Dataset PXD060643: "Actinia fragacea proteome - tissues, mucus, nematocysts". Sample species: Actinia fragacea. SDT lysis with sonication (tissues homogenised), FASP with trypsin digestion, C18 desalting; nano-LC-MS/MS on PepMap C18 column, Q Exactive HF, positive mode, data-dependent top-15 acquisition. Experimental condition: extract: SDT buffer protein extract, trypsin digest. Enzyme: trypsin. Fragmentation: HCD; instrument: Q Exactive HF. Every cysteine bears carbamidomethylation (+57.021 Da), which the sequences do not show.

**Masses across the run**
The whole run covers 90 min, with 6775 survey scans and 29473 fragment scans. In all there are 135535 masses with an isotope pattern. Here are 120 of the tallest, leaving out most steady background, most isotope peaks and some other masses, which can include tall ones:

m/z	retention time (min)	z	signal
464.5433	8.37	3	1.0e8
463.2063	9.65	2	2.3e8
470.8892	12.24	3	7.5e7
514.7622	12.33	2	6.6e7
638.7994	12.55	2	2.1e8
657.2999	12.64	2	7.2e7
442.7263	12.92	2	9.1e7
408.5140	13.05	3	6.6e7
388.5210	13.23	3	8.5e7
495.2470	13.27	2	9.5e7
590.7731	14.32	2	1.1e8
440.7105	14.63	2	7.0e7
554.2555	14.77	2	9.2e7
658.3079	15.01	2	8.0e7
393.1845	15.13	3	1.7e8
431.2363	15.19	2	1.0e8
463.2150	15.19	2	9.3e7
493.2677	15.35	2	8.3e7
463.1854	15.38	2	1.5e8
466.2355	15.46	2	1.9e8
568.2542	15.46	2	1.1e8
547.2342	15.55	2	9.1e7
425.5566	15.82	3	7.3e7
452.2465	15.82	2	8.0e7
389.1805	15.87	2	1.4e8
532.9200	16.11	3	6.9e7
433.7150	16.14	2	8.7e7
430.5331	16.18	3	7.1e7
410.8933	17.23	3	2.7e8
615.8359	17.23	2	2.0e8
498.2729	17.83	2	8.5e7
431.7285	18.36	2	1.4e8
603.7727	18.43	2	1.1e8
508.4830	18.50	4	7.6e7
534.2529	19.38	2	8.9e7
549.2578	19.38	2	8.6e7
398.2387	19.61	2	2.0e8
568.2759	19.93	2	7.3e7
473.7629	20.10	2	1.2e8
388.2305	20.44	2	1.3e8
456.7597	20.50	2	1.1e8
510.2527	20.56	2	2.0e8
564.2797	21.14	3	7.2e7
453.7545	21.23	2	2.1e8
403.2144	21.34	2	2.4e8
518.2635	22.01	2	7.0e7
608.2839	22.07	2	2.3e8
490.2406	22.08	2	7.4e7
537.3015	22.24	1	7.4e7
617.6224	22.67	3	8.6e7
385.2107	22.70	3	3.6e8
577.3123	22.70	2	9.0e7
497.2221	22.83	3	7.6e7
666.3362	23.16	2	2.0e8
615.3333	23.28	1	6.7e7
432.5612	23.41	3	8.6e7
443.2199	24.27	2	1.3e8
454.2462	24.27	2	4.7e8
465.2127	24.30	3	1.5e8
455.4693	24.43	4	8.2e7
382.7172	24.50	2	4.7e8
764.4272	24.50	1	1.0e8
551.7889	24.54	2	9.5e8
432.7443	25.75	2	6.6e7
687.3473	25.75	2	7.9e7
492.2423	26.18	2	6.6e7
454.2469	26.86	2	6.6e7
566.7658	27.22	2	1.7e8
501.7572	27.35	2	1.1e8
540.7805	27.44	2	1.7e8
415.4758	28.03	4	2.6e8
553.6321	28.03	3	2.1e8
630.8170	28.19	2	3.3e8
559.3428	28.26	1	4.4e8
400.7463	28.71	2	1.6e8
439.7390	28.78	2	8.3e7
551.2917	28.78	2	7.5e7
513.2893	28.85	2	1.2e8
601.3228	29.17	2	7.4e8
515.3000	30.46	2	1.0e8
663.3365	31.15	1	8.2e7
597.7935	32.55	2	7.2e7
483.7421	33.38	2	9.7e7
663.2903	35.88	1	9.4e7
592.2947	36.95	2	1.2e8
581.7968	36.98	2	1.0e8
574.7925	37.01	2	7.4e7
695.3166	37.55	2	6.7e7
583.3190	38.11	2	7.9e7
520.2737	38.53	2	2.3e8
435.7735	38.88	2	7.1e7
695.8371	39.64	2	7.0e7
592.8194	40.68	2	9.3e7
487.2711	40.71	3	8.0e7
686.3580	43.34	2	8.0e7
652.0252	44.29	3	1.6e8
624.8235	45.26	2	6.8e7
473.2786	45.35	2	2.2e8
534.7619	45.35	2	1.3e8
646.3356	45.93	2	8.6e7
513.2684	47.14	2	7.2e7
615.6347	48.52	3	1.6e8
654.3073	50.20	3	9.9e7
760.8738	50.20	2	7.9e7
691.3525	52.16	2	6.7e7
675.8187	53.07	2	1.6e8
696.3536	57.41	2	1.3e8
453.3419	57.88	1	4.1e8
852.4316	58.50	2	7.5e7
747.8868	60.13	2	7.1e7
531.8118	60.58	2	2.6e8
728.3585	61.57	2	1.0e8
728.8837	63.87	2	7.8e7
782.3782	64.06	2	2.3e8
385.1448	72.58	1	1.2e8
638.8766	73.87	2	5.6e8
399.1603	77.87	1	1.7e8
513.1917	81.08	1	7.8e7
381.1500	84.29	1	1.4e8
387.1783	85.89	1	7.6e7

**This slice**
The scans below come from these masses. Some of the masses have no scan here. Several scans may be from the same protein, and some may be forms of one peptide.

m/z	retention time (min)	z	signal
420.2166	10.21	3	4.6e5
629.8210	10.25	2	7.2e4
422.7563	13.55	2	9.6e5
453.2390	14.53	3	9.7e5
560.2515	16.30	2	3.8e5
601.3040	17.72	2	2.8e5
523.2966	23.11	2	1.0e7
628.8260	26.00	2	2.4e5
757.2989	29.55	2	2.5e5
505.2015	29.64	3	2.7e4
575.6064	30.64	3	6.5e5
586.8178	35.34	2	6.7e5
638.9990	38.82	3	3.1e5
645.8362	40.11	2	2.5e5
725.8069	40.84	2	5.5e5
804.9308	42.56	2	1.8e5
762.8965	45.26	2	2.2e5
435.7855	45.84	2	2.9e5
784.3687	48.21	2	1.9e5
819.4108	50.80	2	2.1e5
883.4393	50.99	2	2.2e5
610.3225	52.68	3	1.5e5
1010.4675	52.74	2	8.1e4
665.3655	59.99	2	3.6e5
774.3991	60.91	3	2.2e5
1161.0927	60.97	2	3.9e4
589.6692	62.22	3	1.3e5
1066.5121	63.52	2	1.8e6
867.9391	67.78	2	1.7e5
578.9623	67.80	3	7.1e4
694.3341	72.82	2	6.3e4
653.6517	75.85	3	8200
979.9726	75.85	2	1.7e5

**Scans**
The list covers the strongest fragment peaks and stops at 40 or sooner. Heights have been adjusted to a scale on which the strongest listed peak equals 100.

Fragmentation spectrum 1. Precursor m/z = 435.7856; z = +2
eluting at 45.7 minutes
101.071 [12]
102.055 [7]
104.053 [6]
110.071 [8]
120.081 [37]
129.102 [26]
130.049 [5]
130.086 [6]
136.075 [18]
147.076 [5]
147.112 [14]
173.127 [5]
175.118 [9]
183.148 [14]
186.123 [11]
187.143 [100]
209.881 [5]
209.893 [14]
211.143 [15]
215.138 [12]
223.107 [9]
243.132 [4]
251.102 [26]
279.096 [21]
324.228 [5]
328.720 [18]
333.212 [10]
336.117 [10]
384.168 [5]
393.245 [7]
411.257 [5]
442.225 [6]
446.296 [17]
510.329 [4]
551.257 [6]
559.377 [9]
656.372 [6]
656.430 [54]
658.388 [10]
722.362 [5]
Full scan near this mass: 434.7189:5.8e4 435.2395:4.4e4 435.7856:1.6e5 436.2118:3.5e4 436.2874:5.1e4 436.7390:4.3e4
Peak annotations: 129.102 [y1-H2O] | 130.086 [y1-NH3] | 147.112 [y1] | 183.148 [int. IP-CO] | 187.143 [a2] | 211.143 [int. IP] | 215.138 [b2] | 324.228 [int. IPL] | 328.720 [y6(2+)] | 333.212 [y3] | 411.257 [int. PLLS] | 446.296 [y4] | 510.329 [int. PLLSV] | 559.377 [y5] | 656.430 [y6]
Sequence: TIPLLSVK
Conf.: 90%
Protein: Peptidyl-glycine alpha-amidating monooxygenase B-like isoform X1 (LOC116290559, A0A6P8HEP5, Actinia tenebrosa)

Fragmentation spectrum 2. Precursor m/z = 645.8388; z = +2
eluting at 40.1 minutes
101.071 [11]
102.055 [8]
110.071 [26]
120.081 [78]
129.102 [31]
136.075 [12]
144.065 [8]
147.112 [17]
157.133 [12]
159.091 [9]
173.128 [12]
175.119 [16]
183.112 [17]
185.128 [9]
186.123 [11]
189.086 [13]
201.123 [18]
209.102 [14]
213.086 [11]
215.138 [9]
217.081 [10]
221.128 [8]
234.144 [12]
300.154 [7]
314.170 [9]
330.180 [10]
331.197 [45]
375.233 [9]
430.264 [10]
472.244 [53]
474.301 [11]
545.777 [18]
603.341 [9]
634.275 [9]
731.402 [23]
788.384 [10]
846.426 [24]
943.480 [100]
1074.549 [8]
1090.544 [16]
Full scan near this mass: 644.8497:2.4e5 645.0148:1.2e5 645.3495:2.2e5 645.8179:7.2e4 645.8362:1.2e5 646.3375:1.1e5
Peak annotations: 101.071 [immonium Q] | 102.055 [immonium E] | 120.081 [immonium F] | 173.128 [a2] | 175.119 [y1] | 183.112 [b2-H2O] | 201.123 [b2] | 213.086 [int. PD] | 330.180 [b3-H2O] | 375.233 [y3] | 472.244 [y8(2+)] | 474.301 [y4] | 545.777 [y9(2+)] | 603.341 [y5] | 731.402 [y6] | 846.426 [y7] | 943.480 [y8] | 1090.544 [y9]
Sequence: VTFPDQEVTVR
Conf.: 99%
Protein: Nesprin-1-like (LOC116308019, A0A6P8J3K3, Actinia tenebrosa)

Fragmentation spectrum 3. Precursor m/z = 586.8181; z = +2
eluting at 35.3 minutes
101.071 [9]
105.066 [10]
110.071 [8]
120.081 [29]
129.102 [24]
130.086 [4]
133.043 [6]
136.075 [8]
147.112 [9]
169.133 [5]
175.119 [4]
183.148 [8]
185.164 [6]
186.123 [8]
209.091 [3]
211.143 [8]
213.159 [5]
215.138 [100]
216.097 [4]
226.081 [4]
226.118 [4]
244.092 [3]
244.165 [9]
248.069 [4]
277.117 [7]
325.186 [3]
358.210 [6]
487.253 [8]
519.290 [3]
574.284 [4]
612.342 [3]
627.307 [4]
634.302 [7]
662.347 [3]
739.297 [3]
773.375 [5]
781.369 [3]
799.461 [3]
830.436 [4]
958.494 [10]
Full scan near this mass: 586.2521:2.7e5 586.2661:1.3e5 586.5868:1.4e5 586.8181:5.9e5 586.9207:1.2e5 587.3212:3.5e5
Peak annotations: 101.071 [immonium Q] | 120.081 [immonium F] | 183.148 [int. PI-CO] | 186.123 [b2] | 211.143 [int. PI] | 215.138 [y2] | 226.118 [int. QP] | 277.117 [int. FE] | 325.186 [y3-H2O] | 358.210 [int. PIF] | 487.253 [int. PIFE] | 574.284 [int. PIFES] | 830.436 [b8] | 958.494 [b9]
Sequence: GKPIFESAQPV
Conf.: 45%
Protein: Nesprin-1-like (LOC116308019, A0A6P8J3K3, Actinia tenebrosa), if the peptide is right

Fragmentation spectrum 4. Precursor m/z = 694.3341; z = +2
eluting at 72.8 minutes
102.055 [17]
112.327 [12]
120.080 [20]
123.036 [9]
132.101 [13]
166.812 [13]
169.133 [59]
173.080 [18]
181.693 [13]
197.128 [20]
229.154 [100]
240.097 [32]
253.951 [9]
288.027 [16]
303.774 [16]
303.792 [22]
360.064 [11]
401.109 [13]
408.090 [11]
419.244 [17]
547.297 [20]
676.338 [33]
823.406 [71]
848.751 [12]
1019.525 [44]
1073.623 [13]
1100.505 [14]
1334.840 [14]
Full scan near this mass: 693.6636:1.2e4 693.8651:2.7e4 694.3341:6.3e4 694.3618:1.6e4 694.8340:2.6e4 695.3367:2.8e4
Peak annotations: 102.055 [immonium E] | 120.080 [immonium F] | 240.097 [b2] | 419.244 [y3] | 547.297 [y4] | 676.338 [y5] | 823.406 [y6] | 1019.525 [y8]
Sequence: (pyro)-QQEPVFEQLMR
Conf.: 99%
Protein: Nesprin-1-like (LOC116308019, A0A6P8J3K3, Actinia tenebrosa)

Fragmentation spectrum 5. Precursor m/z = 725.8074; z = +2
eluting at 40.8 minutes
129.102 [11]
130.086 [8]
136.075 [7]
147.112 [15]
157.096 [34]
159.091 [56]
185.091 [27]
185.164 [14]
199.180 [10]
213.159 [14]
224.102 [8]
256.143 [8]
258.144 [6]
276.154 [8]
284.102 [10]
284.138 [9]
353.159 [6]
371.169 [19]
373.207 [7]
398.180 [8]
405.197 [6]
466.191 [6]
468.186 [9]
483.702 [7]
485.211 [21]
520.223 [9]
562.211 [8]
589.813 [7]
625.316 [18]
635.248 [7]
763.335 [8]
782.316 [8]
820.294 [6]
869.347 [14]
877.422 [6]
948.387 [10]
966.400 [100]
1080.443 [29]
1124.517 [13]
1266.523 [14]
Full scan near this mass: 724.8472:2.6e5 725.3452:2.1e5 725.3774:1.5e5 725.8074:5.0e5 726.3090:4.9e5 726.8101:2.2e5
Peak annotations: 129.102 [y1-H2O] | 130.086 [y1-NH3] | 147.112 [y1] | 157.096 [a2] | 159.091 [immonium W] | 185.091 [b2] | 256.143 [int. PW-CO] | 258.144 [y2-H2O] | 276.154 [y2] | 284.138 [int. PW] | 353.159 [b3-H2O] | 371.169 [b3] | 398.180 [int. PWN] | 405.197 [y3] | 468.186 [b4-NH3] | 483.702 [y8(2+)] | 485.211 [b4] | 520.223 [y4] | 562.211 [int. PSFDD] | 635.248 [y5] | 782.316 [y6] | 869.347 [y7] | 948.387 [y8-H2O] | 966.400 [y8] | 1080.443 [y9] | 1266.523 [y10]
Sequence: SPWNPSFDDEEK
Conf.: 99%
Protein: Nesprin-1-like (LOC116308019, A0A6P8J3K3, Actinia tenebrosa)

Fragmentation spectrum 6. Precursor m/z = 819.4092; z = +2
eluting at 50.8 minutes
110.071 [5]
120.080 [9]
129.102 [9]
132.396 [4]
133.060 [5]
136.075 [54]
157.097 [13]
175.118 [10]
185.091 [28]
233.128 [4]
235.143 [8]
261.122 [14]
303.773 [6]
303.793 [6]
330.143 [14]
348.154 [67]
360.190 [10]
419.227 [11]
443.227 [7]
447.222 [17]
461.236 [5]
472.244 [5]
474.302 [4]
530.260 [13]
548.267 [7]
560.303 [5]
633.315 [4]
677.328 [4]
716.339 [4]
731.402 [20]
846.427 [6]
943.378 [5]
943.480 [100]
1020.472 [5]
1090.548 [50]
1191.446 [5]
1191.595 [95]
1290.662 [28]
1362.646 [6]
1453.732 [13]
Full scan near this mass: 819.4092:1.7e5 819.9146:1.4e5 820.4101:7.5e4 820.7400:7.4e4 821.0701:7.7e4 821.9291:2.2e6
Against scan 2, the neutral mass is about 347.14 Da heavier. Recurring here: scan 2's y1, y4, y6, y7, y8, y8(2+) and y9. Shifted by that mass: that scan's b2 to 548.267 (b5 here).
Peak annotations: 120.080 [immonium F] | 136.075 [immonium Y] | 157.097 [a2] | 175.118 [y1] | 185.091 [b2] | 233.128 [int. PY-CO] | 261.122 [int. PY] | 330.143 [b3-H2O] | 348.154 [b3] | 360.190 [int. PYV] | 419.227 [a4] | 447.222 [b4] | 461.236 [int. PYVT] | 472.244 [y8(2+)] | 474.302 [y4] | 530.260 [b5-H2O] | 548.267 [b5] | 677.328 [b6-H2O] | 731.402 [y6] | 846.427 [y7] | 943.480 [y8] | 1090.548 [y9] | 1191.595 [y10] | 1290.662 [y11] | 1453.732 [y12]
Sequence: SPYVTFPDQEVTVR
Conf.: 99%
Protein: Nesprin-1-like (LOC116308019, A0A6P8J3K3, Actinia tenebrosa)

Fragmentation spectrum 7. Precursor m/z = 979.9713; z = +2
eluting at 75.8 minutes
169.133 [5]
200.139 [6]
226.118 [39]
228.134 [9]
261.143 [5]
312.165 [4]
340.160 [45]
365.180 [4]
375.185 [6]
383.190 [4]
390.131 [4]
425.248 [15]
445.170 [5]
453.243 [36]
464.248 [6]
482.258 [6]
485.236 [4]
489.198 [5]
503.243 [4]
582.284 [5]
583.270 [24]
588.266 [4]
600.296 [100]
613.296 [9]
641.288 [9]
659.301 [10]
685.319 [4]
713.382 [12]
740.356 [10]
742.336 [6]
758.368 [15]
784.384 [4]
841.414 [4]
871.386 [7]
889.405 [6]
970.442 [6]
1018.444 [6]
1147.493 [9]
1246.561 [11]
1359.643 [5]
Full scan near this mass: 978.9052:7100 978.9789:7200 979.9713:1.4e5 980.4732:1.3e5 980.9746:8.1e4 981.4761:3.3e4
Peak annotations: 200.139 [int. NL-CO] | 226.118 [int. PQ] | 228.134 [int. NL] | 261.143 [y2] | 340.160 [int. PQN] | 375.185 [y3] | 383.190 [int. EGPV] | 390.131 [int. MEE] | 445.170 [b4-H2O] | 453.243 [int. IPQN] | 485.236 [y4-H2O] | 489.198 [int. VMEE] | 503.243 [y4] | 582.284 [y5-H2O] | 583.270 [y5-NH3] | 600.296 [y5] | 641.288 [b6-H2O] | 659.301 [b6] | 685.319 [int. PVVMEE] | 713.382 [y6] | 740.356 [b7-H2O] | 758.368 [b7] | 889.405 [b8] | 1018.444 [b9] | 1147.493 [b10] | 1246.561 [b11] | 1359.643 [b12]
Sequence: EFEGPVVMEEVIPQNLE
Conf.: 99%
Protein: Nesprin-1-like (LOC116308019, A0A6P8J3K3, Actinia tenebrosa)

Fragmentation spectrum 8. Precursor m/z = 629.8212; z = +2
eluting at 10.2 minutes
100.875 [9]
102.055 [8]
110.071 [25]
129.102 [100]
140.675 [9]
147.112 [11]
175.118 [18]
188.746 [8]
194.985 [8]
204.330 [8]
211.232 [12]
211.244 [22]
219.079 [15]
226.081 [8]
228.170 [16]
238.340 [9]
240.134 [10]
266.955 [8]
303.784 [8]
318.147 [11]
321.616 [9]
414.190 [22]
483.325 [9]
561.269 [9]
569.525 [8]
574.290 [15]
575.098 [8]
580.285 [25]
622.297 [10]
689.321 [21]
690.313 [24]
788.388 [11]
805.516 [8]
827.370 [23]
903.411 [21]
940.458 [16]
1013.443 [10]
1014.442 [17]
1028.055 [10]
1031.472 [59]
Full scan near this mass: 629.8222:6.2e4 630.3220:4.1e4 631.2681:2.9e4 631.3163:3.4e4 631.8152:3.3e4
Peak annotations: 102.055 [immonium E] | 175.118 [y1] | 228.170 [b2] | 574.290 [y5] | 580.285 [y10(2+)] | 689.321 [y6] | 788.388 [y7] | 903.411 [y8] | 1014.442 [y9-NH3] | 1031.472 [y9]
Sequence: VKQDVDEVGNR
Conf.: 99%
Protein: Nesprin-1-like (LOC116308019, A0A6P8J3K3, Actinia tenebrosa)

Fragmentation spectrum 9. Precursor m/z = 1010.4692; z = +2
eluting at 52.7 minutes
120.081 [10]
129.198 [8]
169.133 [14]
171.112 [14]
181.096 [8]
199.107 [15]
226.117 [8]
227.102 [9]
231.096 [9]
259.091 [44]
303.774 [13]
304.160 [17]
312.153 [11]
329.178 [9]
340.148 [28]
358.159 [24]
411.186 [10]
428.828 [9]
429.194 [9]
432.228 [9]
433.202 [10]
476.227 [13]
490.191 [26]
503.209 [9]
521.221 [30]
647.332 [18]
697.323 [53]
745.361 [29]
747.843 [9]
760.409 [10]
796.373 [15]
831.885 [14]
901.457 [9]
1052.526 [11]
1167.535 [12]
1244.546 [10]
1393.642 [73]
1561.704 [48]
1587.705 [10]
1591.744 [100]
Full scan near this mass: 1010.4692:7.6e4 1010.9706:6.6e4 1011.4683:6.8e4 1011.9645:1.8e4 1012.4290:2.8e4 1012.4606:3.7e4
Peak annotations: 171.112 [int. VA] | 181.096 [int. PT-H2O] | 199.107 [int. PT] | 227.102 [int. PE] | 231.096 [a2] | 259.091 [b2] | 304.160 [y2] | 340.148 [b3-H2O] | 358.159 [b3] | 411.186 [b4-H2O] | 429.194 [b4] | 433.202 [y3] | 521.221 [int. DEYI] | 647.332 [y5] | 697.323 [y11(2+)] | 747.843 [y12(2+)] | 760.409 [y6] | 796.373 [y13(2+)] | 831.885 [y14(2+)] | 1052.526 [y8] | 1167.535 [y9] | 1393.642 [y11] | 1591.744 [y13]
Sequence: EEVAPTPEDEYITIEER
Conf.: 99%
Protein: Nesprin-1-like (LOC116308019, A0A6P8J3K3, Actinia tenebrosa)

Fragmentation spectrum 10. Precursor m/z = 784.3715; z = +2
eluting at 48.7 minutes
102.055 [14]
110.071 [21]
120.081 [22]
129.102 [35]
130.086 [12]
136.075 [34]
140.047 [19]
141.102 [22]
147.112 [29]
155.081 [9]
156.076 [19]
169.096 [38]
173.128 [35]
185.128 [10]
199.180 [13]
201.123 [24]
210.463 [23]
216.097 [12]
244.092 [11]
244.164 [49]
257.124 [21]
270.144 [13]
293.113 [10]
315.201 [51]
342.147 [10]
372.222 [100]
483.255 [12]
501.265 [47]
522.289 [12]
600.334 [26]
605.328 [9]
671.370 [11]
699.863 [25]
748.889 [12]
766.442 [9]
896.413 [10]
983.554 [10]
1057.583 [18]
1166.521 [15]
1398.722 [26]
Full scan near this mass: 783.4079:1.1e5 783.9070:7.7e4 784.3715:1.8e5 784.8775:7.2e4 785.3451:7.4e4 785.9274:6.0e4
Peak annotations: 129.102 [y1-H2O] | 130.086 [y1-NH3] | 136.075 [immonium Y] | 147.112 [y1] | 173.128 [a2] | 201.123 [b2] | 244.164 [y2] | 270.144 [b3-H2O] | 1166.521 [y9]
Sequence: SLSLDQCQDYLPK isolated at M+1
Conf.: 70%
Protein: RalBP1-associated Eps domain-containing protein 1-like isoform X1 (LOC116304253, A0A6P8ISF7, Actinia tenebrosa), if the peptide is right

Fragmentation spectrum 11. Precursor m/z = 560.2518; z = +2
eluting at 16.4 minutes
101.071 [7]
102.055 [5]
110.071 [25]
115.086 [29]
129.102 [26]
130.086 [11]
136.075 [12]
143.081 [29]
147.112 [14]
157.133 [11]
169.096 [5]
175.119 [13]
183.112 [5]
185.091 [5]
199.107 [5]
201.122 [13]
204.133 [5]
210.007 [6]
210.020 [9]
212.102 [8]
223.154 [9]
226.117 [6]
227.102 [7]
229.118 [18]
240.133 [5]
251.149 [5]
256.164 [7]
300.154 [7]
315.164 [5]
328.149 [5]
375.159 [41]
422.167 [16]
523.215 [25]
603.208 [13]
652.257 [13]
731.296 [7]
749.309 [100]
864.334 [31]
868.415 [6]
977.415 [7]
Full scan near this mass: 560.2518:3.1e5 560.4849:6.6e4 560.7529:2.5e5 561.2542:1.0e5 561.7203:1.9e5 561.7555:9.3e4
Peak annotations: 102.055 [immonium E] | 115.086 [a2] | 129.102 [y1-H2O] | 130.086 [y1-NH3] | 143.081 [b2] | 147.112 [y1] | 199.107 [int. PE-CO] | 201.122 [int. ID-CO] | 227.102 [int. PE] | 229.118 [int. ID] | 256.164 [b3] | 300.154 [int. AID] | 328.149 [int. PET] | 375.159 [y6(2+)] | 422.167 [y3] | 523.215 [y4] | 603.208 [int. PETCD] | 652.257 [y5] | 731.296 [y6-H2O] | 749.309 [y6] | 864.334 [y7] | 977.415 [y8]
Sequence: AAIDPETCDK
Conf.: 99%
Protein: Nesprin-1-like (LOC116308019, A0A6P8J3K3, Actinia tenebrosa)

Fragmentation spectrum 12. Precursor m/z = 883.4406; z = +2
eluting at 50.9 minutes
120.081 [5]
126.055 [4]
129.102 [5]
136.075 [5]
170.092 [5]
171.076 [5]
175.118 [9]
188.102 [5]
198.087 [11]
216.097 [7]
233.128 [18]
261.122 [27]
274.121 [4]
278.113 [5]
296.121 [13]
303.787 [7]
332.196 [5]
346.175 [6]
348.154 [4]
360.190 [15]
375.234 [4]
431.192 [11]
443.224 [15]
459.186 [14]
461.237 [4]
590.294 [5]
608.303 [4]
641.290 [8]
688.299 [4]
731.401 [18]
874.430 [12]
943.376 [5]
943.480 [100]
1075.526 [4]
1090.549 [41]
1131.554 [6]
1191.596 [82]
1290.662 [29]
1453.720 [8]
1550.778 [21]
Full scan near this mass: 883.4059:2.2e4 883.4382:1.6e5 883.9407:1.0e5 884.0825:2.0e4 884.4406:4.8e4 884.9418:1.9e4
Compared with scan 6, the neutral mass is about 128.06 Da heavier. Shared peaks include scan 6's y1, y6, y8, y9, y10, y11 and y12.
Peak annotations: 120.081 [immonium F] | 136.075 [immonium Y] | 175.118 [y1] | 188.102 [a2] | 198.087 [b2-H2O] | 216.097 [b2] | 233.128 [int. PY-CO] | 261.122 [int. PY] | 296.121 [b3-NH3] | 346.175 [int. TFP] | 348.154 [int. SPY] | 360.190 [int. PYV] | 375.234 [y3] | 459.186 [b4-NH3] | 461.237 [int. PYVT] | 608.303 [int. PYVTF] | 731.401 [y6] | 874.430 [parent-H2O(2+)] | 943.480 [y8] | 1090.549 [y9] | 1191.596 [y10] | 1290.662 [y11] | 1453.720 [y12] | 1550.778 [y13]
Sequence: QSPYVTFPDQEVTVR
Conf.: 99%
Protein: Nesprin-1-like (LOC116308019, A0A6P8J3K3, Actinia tenebrosa)

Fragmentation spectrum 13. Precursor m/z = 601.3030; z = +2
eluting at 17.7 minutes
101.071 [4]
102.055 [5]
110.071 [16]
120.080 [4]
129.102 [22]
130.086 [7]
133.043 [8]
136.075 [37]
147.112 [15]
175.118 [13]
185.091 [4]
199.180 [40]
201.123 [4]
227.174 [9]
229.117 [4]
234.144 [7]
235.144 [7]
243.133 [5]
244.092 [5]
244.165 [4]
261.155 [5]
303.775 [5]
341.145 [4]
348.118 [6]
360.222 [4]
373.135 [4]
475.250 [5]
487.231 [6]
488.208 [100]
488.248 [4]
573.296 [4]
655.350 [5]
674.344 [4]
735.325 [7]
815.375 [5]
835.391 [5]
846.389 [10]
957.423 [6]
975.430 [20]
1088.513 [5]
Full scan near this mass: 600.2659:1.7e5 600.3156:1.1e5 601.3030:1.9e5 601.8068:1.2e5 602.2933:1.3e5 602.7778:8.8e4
Peak annotations: 101.071 [immonium Q] | 102.055 [immonium E] | 129.102 [y1-H2O] | 130.086 [y1-NH3] | 147.112 [y1] | 199.180 [a2] | 227.174 [b2] | 244.092 [int. GDA] | 261.155 [y2] | 360.222 [y3] | 373.135 [int. EGDA] | 475.250 [y4] | 674.344 [y6] | 846.389 [y8] | 957.423 [y9-H2O] | 975.430 [y9] | 1088.513 [y10]
Sequence: IIEGDAQDVNK
Conf.: 99%
Protein: Nesprin-1-like (LOC116308019, A0A6P8J3K3, Actinia tenebrosa)

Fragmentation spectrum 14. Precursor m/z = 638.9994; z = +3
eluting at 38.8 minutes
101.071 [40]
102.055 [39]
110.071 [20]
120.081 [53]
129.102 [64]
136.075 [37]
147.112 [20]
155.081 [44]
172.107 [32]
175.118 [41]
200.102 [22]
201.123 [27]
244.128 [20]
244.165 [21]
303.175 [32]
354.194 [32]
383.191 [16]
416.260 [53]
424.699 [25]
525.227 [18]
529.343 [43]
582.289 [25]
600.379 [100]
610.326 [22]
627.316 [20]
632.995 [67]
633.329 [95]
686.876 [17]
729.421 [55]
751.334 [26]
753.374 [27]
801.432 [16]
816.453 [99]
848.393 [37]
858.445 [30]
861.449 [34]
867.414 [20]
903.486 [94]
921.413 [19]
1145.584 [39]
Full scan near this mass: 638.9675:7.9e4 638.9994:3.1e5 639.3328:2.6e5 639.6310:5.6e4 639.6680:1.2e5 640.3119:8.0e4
Peak annotations: 101.071 [a1] | 102.055 [immonium E] | 172.107 [a2] | 175.118 [y1] | 200.102 [b2] | 244.128 [int. DK] | 303.175 [y2] | 416.260 [y3] | 525.227 [b5-H2O] | 529.343 [y4] | 600.379 [y5] | 632.995 [parent-H2O(3+)] | 633.329 [parent-H2O(3+) 13C] | 686.876 [y12(2+)] | 729.421 [y6] | 753.374 [b7-NH3] | 816.453 [y7] | 858.445 [y15(2+)] | 867.414 [b8-NH3] | 903.486 [y8] | 1145.584 [y10]
Sequence: QADLDKVNQSSEALLQR
Conf.: 99%
Protein: Nesprin-1-like (LOC116308019, A0A6P8J3K3, Actinia tenebrosa)

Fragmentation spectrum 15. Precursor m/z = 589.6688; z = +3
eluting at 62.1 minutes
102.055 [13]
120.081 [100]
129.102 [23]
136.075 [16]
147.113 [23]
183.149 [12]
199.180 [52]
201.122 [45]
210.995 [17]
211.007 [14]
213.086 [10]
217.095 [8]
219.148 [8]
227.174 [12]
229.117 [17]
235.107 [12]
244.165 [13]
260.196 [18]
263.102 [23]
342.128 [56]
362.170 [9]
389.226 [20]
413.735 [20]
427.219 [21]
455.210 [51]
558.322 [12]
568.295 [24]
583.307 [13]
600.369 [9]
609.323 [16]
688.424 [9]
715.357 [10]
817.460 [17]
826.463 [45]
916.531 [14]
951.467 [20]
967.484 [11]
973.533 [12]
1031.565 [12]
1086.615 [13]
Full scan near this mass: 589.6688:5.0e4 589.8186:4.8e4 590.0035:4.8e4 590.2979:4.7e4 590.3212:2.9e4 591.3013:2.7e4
Peak annotations: 102.055 [immonium E] | 120.081 [immonium F] | 129.102 [y1-H2O] | 147.113 [y1] | 199.180 [a2] | 227.174 [b2] | 244.165 [y2] | 342.128 [int. PDE] | 413.735 [y7(2+)] | 455.210 [int. LPDE] | 568.295 [b5] | 583.307 [int. PEDIK] | 600.369 [y5] | 826.463 [y7] | 973.533 [y8] | 1086.615 [y9]
Sequence: ILPDEILFPEDIKPK
Conf.: 99%
Protein: Nesprin-1-like (LOC116308019, A0A6P8J3K3, Actinia tenebrosa)

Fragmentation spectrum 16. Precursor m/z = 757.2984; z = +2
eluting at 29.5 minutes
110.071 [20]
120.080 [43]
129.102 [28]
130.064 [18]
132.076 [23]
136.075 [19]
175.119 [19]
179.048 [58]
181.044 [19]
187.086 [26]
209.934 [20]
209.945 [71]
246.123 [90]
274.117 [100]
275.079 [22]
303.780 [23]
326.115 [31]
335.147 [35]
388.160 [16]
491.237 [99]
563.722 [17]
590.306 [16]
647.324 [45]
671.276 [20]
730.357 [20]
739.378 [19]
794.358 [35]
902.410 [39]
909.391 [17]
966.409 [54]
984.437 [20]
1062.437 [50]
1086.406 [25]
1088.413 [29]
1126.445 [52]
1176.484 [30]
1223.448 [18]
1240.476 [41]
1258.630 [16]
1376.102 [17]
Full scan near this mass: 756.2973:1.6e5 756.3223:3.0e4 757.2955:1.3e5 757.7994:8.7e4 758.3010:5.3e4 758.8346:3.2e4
Peak annotations: 175.119 [y1] | 246.123 [a2] | 274.117 [b2] | 275.079 [int. NC] | 335.147 [y2] | 388.160 [b3] | 491.237 [y4] | 563.722 [y10(2+)] | 590.306 [y5] | 647.324 [y6] | 794.358 [y7] | 902.410 [y9-CH4SO] | 909.391 [y8] | 966.409 [y9] | 1062.437 [y10-CH4SO] | 1126.445 [y10] | 1176.484 [y11-CH4SO] | 1223.448 [y11-NH3] | 1240.476 [y11]
Sequence: SWNCGDM(ox)GVGVCR
Conf.: 99%
Protein: Peptidyl-glycine alpha-amidating monooxygenase B-like isoform X1 (LOC116290559, A0A6P8HEP5, Actinia tenebrosa)

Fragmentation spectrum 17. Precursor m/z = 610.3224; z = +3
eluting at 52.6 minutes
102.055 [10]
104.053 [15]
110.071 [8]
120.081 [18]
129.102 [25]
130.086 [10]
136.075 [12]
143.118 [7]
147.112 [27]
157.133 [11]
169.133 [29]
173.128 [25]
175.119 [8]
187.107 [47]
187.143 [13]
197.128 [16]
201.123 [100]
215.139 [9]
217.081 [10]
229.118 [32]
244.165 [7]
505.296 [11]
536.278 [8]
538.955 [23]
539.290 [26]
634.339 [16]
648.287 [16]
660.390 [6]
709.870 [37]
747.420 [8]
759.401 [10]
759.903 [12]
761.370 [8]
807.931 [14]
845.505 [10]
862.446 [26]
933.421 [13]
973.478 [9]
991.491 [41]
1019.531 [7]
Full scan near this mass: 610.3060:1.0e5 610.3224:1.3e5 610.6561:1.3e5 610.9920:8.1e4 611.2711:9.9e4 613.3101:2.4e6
Peak annotations: 102.055 [immonium E] | 129.102 [y1-H2O] | 130.086 [y1-NH3] | 147.112 [y1] | 187.107 [a2] | 538.955 [y15(3+)] | 539.290 [y15(3+) 13C] | 660.390 [y6] | 709.870 [y13(2+)] | 759.401 [y14(2+)] | 759.903 [y14(2+) 13C] | 807.931 [y15(2+)] | 845.505 [y8]
Sequence: DVPVSEDELGKVETAIK
Conf.: 90%
Protein: Nesprin-1-like (LOC116308019, A0A6P8J3K3, Actinia tenebrosa)

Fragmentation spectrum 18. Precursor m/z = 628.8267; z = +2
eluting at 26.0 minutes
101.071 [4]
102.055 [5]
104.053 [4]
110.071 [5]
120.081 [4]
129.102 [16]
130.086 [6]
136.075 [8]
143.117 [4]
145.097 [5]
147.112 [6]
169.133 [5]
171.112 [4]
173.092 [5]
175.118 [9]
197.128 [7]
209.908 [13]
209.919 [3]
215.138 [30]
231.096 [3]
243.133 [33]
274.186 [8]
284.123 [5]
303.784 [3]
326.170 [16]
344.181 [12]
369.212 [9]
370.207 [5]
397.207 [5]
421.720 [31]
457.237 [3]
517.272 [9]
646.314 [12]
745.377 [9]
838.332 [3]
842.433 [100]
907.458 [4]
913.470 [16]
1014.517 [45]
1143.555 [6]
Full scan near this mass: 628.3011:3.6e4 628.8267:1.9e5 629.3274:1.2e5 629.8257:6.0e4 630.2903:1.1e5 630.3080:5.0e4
Peak annotations: 102.055 [immonium E] | 145.097 [int. TA-CO] | 169.133 [int. PV-CO] | 173.092 [int. TA] | 175.118 [y1] | 197.128 [int. PV] | 215.138 [a2] | 231.096 [int. ET] | 243.133 [b2] | 274.186 [y2] | 326.170 [b3-H2O] | 344.181 [b3] | 369.212 [int. TAPV] | 397.207 [b4-H2O] | 421.720 [y7(2+)] | 457.237 [y8(2+)] | 517.272 [y4] | 646.314 [y5] | 745.377 [y6] | 842.433 [y7] | 913.470 [y8] | 1014.517 [y9] | 1143.555 [y10]
Sequence: IETAPVENEVR
Conf.: 99%
Protein: Nesprin-1-like (LOC116308019, A0A6P8J3K3, Actinia tenebrosa)

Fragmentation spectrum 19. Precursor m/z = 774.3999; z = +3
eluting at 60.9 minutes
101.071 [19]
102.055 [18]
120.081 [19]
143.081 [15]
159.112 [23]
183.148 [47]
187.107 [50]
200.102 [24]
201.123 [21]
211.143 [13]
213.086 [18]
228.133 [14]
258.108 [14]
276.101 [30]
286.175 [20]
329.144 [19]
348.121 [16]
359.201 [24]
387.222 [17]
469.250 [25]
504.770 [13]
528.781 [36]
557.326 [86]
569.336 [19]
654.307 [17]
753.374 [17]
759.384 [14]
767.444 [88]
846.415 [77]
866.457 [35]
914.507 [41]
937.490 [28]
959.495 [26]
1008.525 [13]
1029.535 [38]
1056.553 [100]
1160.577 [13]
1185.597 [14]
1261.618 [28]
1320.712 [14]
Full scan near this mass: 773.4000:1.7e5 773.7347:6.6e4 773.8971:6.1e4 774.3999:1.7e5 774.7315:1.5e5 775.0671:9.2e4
Peak annotations: 101.071 [immonium Q] | 102.055 [immonium E] | 143.081 [int. AA] | 183.148 [a2] | 200.102 [int. AQ] | 201.123 [int. IS] | 211.143 [b2] | 213.086 [int. PD] | 258.108 [int. QE] | 329.144 [int. QEA] | 528.781 [y10(2+)] | 557.326 [y5] | 654.307 [int. PDIQEA] | 759.384 [y7] | 846.415 [y8] | 866.457 [b8] | 937.490 [b9] | 959.495 [y9] | 1008.525 [b10] | 1056.553 [y10] | 1185.597 [y11]
Sequence: LPDIQEAVAAQEPISSDPDVVK
Conf.: 90%
Protein: Nesprin-1-like (LOC116308019, A0A6P8J3K3, Actinia tenebrosa)

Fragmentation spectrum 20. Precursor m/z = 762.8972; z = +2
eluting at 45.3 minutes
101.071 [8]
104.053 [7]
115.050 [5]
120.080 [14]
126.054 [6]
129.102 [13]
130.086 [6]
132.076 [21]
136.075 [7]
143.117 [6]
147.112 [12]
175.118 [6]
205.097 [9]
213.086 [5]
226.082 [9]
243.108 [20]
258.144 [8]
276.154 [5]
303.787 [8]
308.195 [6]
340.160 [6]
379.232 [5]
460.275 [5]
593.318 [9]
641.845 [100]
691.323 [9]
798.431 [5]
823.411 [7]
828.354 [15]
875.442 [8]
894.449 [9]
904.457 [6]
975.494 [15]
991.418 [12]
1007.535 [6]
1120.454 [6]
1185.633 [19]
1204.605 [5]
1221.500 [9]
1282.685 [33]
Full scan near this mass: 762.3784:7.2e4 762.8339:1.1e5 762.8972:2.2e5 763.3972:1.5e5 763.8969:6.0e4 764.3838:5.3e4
Peak annotations: 101.071 [immonium Q] | 129.102 [y1-H2O] | 130.086 [y1-NH3] | 147.112 [y1] | 226.082 [b2-NH3] | 243.108 [b2] | 258.144 [y2-H2O] | 276.154 [y2] | 308.195 [int. PPI] | 340.160 [b3] | 379.232 [int. PPIA] | 460.275 [y4] | 593.318 [y11(2+)] | 641.845 [y12(2+)] | 904.457 [y8] | 975.494 [y9] | 1185.633 [y11] | 1282.685 [y12]
Sequence: NQPPIATDVEAIEK
Conf.: 99%
Protein: Nesprin-1-like (LOC116308019, A0A6P8J3K3, Actinia tenebrosa)

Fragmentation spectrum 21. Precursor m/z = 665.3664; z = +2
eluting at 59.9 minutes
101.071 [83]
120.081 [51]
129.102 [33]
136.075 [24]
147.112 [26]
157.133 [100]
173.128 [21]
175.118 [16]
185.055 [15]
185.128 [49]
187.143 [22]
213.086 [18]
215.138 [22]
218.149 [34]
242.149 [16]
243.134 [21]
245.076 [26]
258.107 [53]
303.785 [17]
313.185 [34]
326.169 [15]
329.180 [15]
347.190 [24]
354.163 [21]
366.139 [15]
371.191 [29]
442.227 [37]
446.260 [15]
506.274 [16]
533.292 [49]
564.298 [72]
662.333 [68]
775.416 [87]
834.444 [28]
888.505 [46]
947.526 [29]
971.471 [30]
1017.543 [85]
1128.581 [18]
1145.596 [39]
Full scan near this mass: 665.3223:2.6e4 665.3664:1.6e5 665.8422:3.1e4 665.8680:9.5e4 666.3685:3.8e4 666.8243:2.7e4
Peak annotations: none made
Sequence: no reliable match

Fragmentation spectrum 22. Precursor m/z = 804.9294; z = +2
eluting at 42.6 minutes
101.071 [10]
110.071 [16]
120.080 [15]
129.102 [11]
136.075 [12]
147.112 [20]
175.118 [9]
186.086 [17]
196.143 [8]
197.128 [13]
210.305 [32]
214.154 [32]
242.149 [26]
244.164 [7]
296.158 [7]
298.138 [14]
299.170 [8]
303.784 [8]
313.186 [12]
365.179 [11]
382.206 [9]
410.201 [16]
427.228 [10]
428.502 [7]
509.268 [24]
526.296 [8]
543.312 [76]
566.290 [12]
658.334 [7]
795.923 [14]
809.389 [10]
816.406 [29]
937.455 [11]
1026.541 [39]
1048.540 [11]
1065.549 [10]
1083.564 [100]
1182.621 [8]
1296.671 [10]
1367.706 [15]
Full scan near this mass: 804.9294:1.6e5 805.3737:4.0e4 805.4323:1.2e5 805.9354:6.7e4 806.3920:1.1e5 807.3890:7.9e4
Peak annotations: 101.071 [a1] | 129.102 [y1-H2O] | 147.112 [y1] | 186.086 [int. AN] | 214.154 [a2] | 242.149 [b2] | 296.158 [b3-NH3] | 298.138 [int. PEA] | 299.170 [int. LAN] | 313.186 [b3] | 410.201 [b4-NH3] | 427.228 [b4] | 509.268 [b5-NH3] | 526.296 [b5] | 543.312 [y5] | 566.290 [b6-NH3] | 658.334 [y6] | 795.923 [parent-H2O(2+)] | 816.406 [y8] | 1026.541 [y10] | 1048.540 [b11-H2O] | 1065.549 [y11-H2O] | 1083.564 [y11] | 1182.621 [y12] | 1296.671 [y13] | 1367.706 [y14]
Sequence: QLANVGPIGTDPEAVK
Conf.: 99%
Protein: Nesprin-1-like (LOC116308019, A0A6P8J3K3, Actinia tenebrosa)

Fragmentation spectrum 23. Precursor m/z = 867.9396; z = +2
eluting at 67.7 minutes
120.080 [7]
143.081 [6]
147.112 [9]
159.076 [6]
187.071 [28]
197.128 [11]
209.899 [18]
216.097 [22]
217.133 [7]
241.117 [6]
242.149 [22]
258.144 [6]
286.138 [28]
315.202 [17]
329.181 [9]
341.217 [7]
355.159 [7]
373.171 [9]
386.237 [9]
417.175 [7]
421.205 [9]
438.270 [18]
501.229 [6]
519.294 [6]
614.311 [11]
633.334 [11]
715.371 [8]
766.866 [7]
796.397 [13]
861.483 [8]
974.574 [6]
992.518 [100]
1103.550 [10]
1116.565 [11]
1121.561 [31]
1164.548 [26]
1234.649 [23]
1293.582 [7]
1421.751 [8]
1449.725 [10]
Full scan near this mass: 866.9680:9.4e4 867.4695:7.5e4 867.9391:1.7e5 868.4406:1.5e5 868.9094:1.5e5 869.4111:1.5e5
Peak annotations: 147.112 [y1] | 159.076 [a2] | 187.071 [b2] | 197.128 [int. PV] | 216.097 [int. SQ] | 242.149 [int. QL] | 258.144 [a3] | 286.138 [b3] | 329.181 [int. SQL] | 355.159 [b4-H2O] | 373.171 [b4] | 501.229 [b5] | 519.294 [y4] | 614.311 [b6] | 633.334 [y5] | 715.371 [int. PVYNQL] | 796.397 [y6] | 992.518 [y8] | 1103.550 [y9-H2O] | 1121.561 [y9] | 1234.649 [y10] | 1449.725 [y12]
Sequence: DAVSQLEPVYNQLMK
Conf.: 99%
Protein: Nesprin-1-like (LOC116308019, A0A6P8J3K3, Actinia tenebrosa)

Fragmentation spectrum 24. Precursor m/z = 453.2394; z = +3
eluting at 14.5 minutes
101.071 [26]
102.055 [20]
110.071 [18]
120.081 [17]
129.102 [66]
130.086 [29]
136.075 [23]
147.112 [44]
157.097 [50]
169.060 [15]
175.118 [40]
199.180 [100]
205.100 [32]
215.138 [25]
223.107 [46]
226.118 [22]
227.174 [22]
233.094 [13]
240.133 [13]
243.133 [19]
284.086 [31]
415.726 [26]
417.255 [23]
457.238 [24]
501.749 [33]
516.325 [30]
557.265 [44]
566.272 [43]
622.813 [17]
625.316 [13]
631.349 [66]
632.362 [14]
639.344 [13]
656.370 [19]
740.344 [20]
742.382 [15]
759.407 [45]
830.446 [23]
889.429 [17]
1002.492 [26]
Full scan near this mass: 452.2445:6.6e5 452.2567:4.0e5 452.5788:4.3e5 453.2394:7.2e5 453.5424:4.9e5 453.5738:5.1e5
Compared with scan 13, the neutral mass is about 156.10 Da heavier. Recurring here: that scan's b2. Shifted by that mass: scan 13's y2 to 417.255 (y3 here), y3 to 516.325 (y4 here), y4 to 631.349 (y5 here), y6 to 830.446 (y7 here), y8 to 1002.492 (y9 here).
Peak annotations: 101.071 [immonium Q] | 102.055 [immonium E] | 175.118 [y1] | 199.180 [a2] | 215.138 [int. IE-CO] | 227.174 [b2] | 243.133 [int. IE] | 415.726 [y7(2+)] | 417.255 [y3] | 457.238 [int. DVNK] | 501.749 [y9(2+)] | 516.325 [y4] | 557.265 [y10-H2O(2+)] | 566.272 [y10(2+)] | 622.813 [y11(2+)] | 631.349 [y5] | 742.382 [y6-NH3] | 759.407 [y6] | 830.446 [y7] | 1002.492 [y9]
Sequence: IIEGDAQDVNKR
Conf.: 99%
Protein: Nesprin-1-like (LOC116308019, A0A6P8J3K3, Actinia tenebrosa)

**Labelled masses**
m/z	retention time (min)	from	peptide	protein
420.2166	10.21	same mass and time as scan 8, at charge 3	VKQDVDEVGNR	Nesprin-1-like (A0A6P8J3K3)
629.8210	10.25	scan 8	VKQDVDEVGNR	Nesprin-1-like (A0A6P8J3K3)
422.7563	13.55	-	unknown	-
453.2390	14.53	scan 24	IIEGDAQDVNKR	Nesprin-1-like (A0A6P8J3K3)
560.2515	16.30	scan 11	AAIDPETCDK	Nesprin-1-like (A0A6P8J3K3)
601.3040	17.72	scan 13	IIEGDAQDVNK	Nesprin-1-like (A0A6P8J3K3)
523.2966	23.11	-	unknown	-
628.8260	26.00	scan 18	IETAPVENEVR	Nesprin-1-like (A0A6P8J3K3)
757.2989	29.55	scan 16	SWNCGDM(ox)GVGVCR	Peptidyl-glycine alpha-amidating monooxygenase B-like isoform X1 (A0A6P8HEP5)
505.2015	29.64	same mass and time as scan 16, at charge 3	SWNCGDM(ox)GVGVCR	Peptidyl-glycine alpha-amidating monooxygenase B-like isoform X1 (A0A6P8HEP5)
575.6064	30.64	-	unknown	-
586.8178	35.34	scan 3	GKPIFESAQPV (only a guess)	Nesprin-1-like (A0A6P8J3K3), if the peptide is right
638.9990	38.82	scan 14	QADLDKVNQSSEALLQR	Nesprin-1-like (A0A6P8J3K3)
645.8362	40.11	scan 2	VTFPDQEVTVR	Nesprin-1-like (A0A6P8J3K3)
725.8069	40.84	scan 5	SPWNPSFDDEEK	Nesprin-1-like (A0A6P8J3K3)
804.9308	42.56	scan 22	QLANVGPIGTDPEAVK	Nesprin-1-like (A0A6P8J3K3)
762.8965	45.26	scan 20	NQPPIATDVEAIEK	Nesprin-1-like (A0A6P8J3K3)
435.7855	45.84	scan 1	TIPLLSVK	Peptidyl-glycine alpha-amidating monooxygenase B-like isoform X1 (A0A6P8HEP5)
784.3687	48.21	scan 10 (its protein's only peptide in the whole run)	SLSLDQCQDYLPK isolated at M+1 (uncertain)	RalBP1-associated Eps domain-containing protein 1-like isoform X1 (A0A6P8ISF7), if the peptide is right (rests on one peptide)
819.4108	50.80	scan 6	SPYVTFPDQEVTVR	Nesprin-1-like (A0A6P8J3K3)
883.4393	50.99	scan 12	QSPYVTFPDQEVTVR	Nesprin-1-like (A0A6P8J3K3)
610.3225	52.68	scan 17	DVPVSEDELGKVETAIK	Nesprin-1-like (A0A6P8J3K3)
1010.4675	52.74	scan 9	EEVAPTPEDEYITIEER	Nesprin-1-like (A0A6P8J3K3)
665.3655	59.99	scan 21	unknown	-
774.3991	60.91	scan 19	LPDIQEAVAAQEPISSDPDVVK	Nesprin-1-like (A0A6P8J3K3)
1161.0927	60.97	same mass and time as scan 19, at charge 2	LPDIQEAVAAQEPISSDPDVVK	Nesprin-1-like (A0A6P8J3K3)
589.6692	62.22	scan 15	ILPDEILFPEDIKPK	Nesprin-1-like (A0A6P8J3K3)
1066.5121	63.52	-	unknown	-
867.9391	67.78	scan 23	DAVSQLEPVYNQLMK	Nesprin-1-like (A0A6P8J3K3)
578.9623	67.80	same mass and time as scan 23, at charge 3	DAVSQLEPVYNQLMK	Nesprin-1-like (A0A6P8J3K3)
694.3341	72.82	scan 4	(pyro)-QQEPVFEQLMR	Nesprin-1-like (A0A6P8J3K3)
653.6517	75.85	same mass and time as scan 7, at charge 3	EFEGPVVMEEVIPQNLE	Nesprin-1-like (A0A6P8J3K3)
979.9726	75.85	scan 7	EFEGPVVMEEVIPQNLE	Nesprin-1-like (A0A6P8J3K3)

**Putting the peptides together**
- Scans 1 and 16: 2 peptides of Peptidyl-glycine alpha-amidating monooxygenase B-like isoform X1 (LOC116290559, A0A6P8HEP5, Actinia tenebrosa). These scans cover residues 109-121 and 375-382 of its 696 residues.
- Scans 2, 4, 5, 6, 7, 8, 9, 11, 12, 13, 14, 15, 17, 18, 19, 20, 22, 23 and 24: 19 peptides of Nesprin-1-like (LOC116308019, A0A6P8J3K3, Actinia tenebrosa). These scans cover residues 3024-3040, 3161-3177, 3205-3219, 3242-3253, 3709-3723, 5563-5573, 6281-6297, 8968-8978, 9157-9171, 9243-9252, 9296-9307, 9454-9475, 9821-9837, 9900-9915, 10041-10051 and 10889-10902 of its 13081 residues. Scan 3 may belong here too.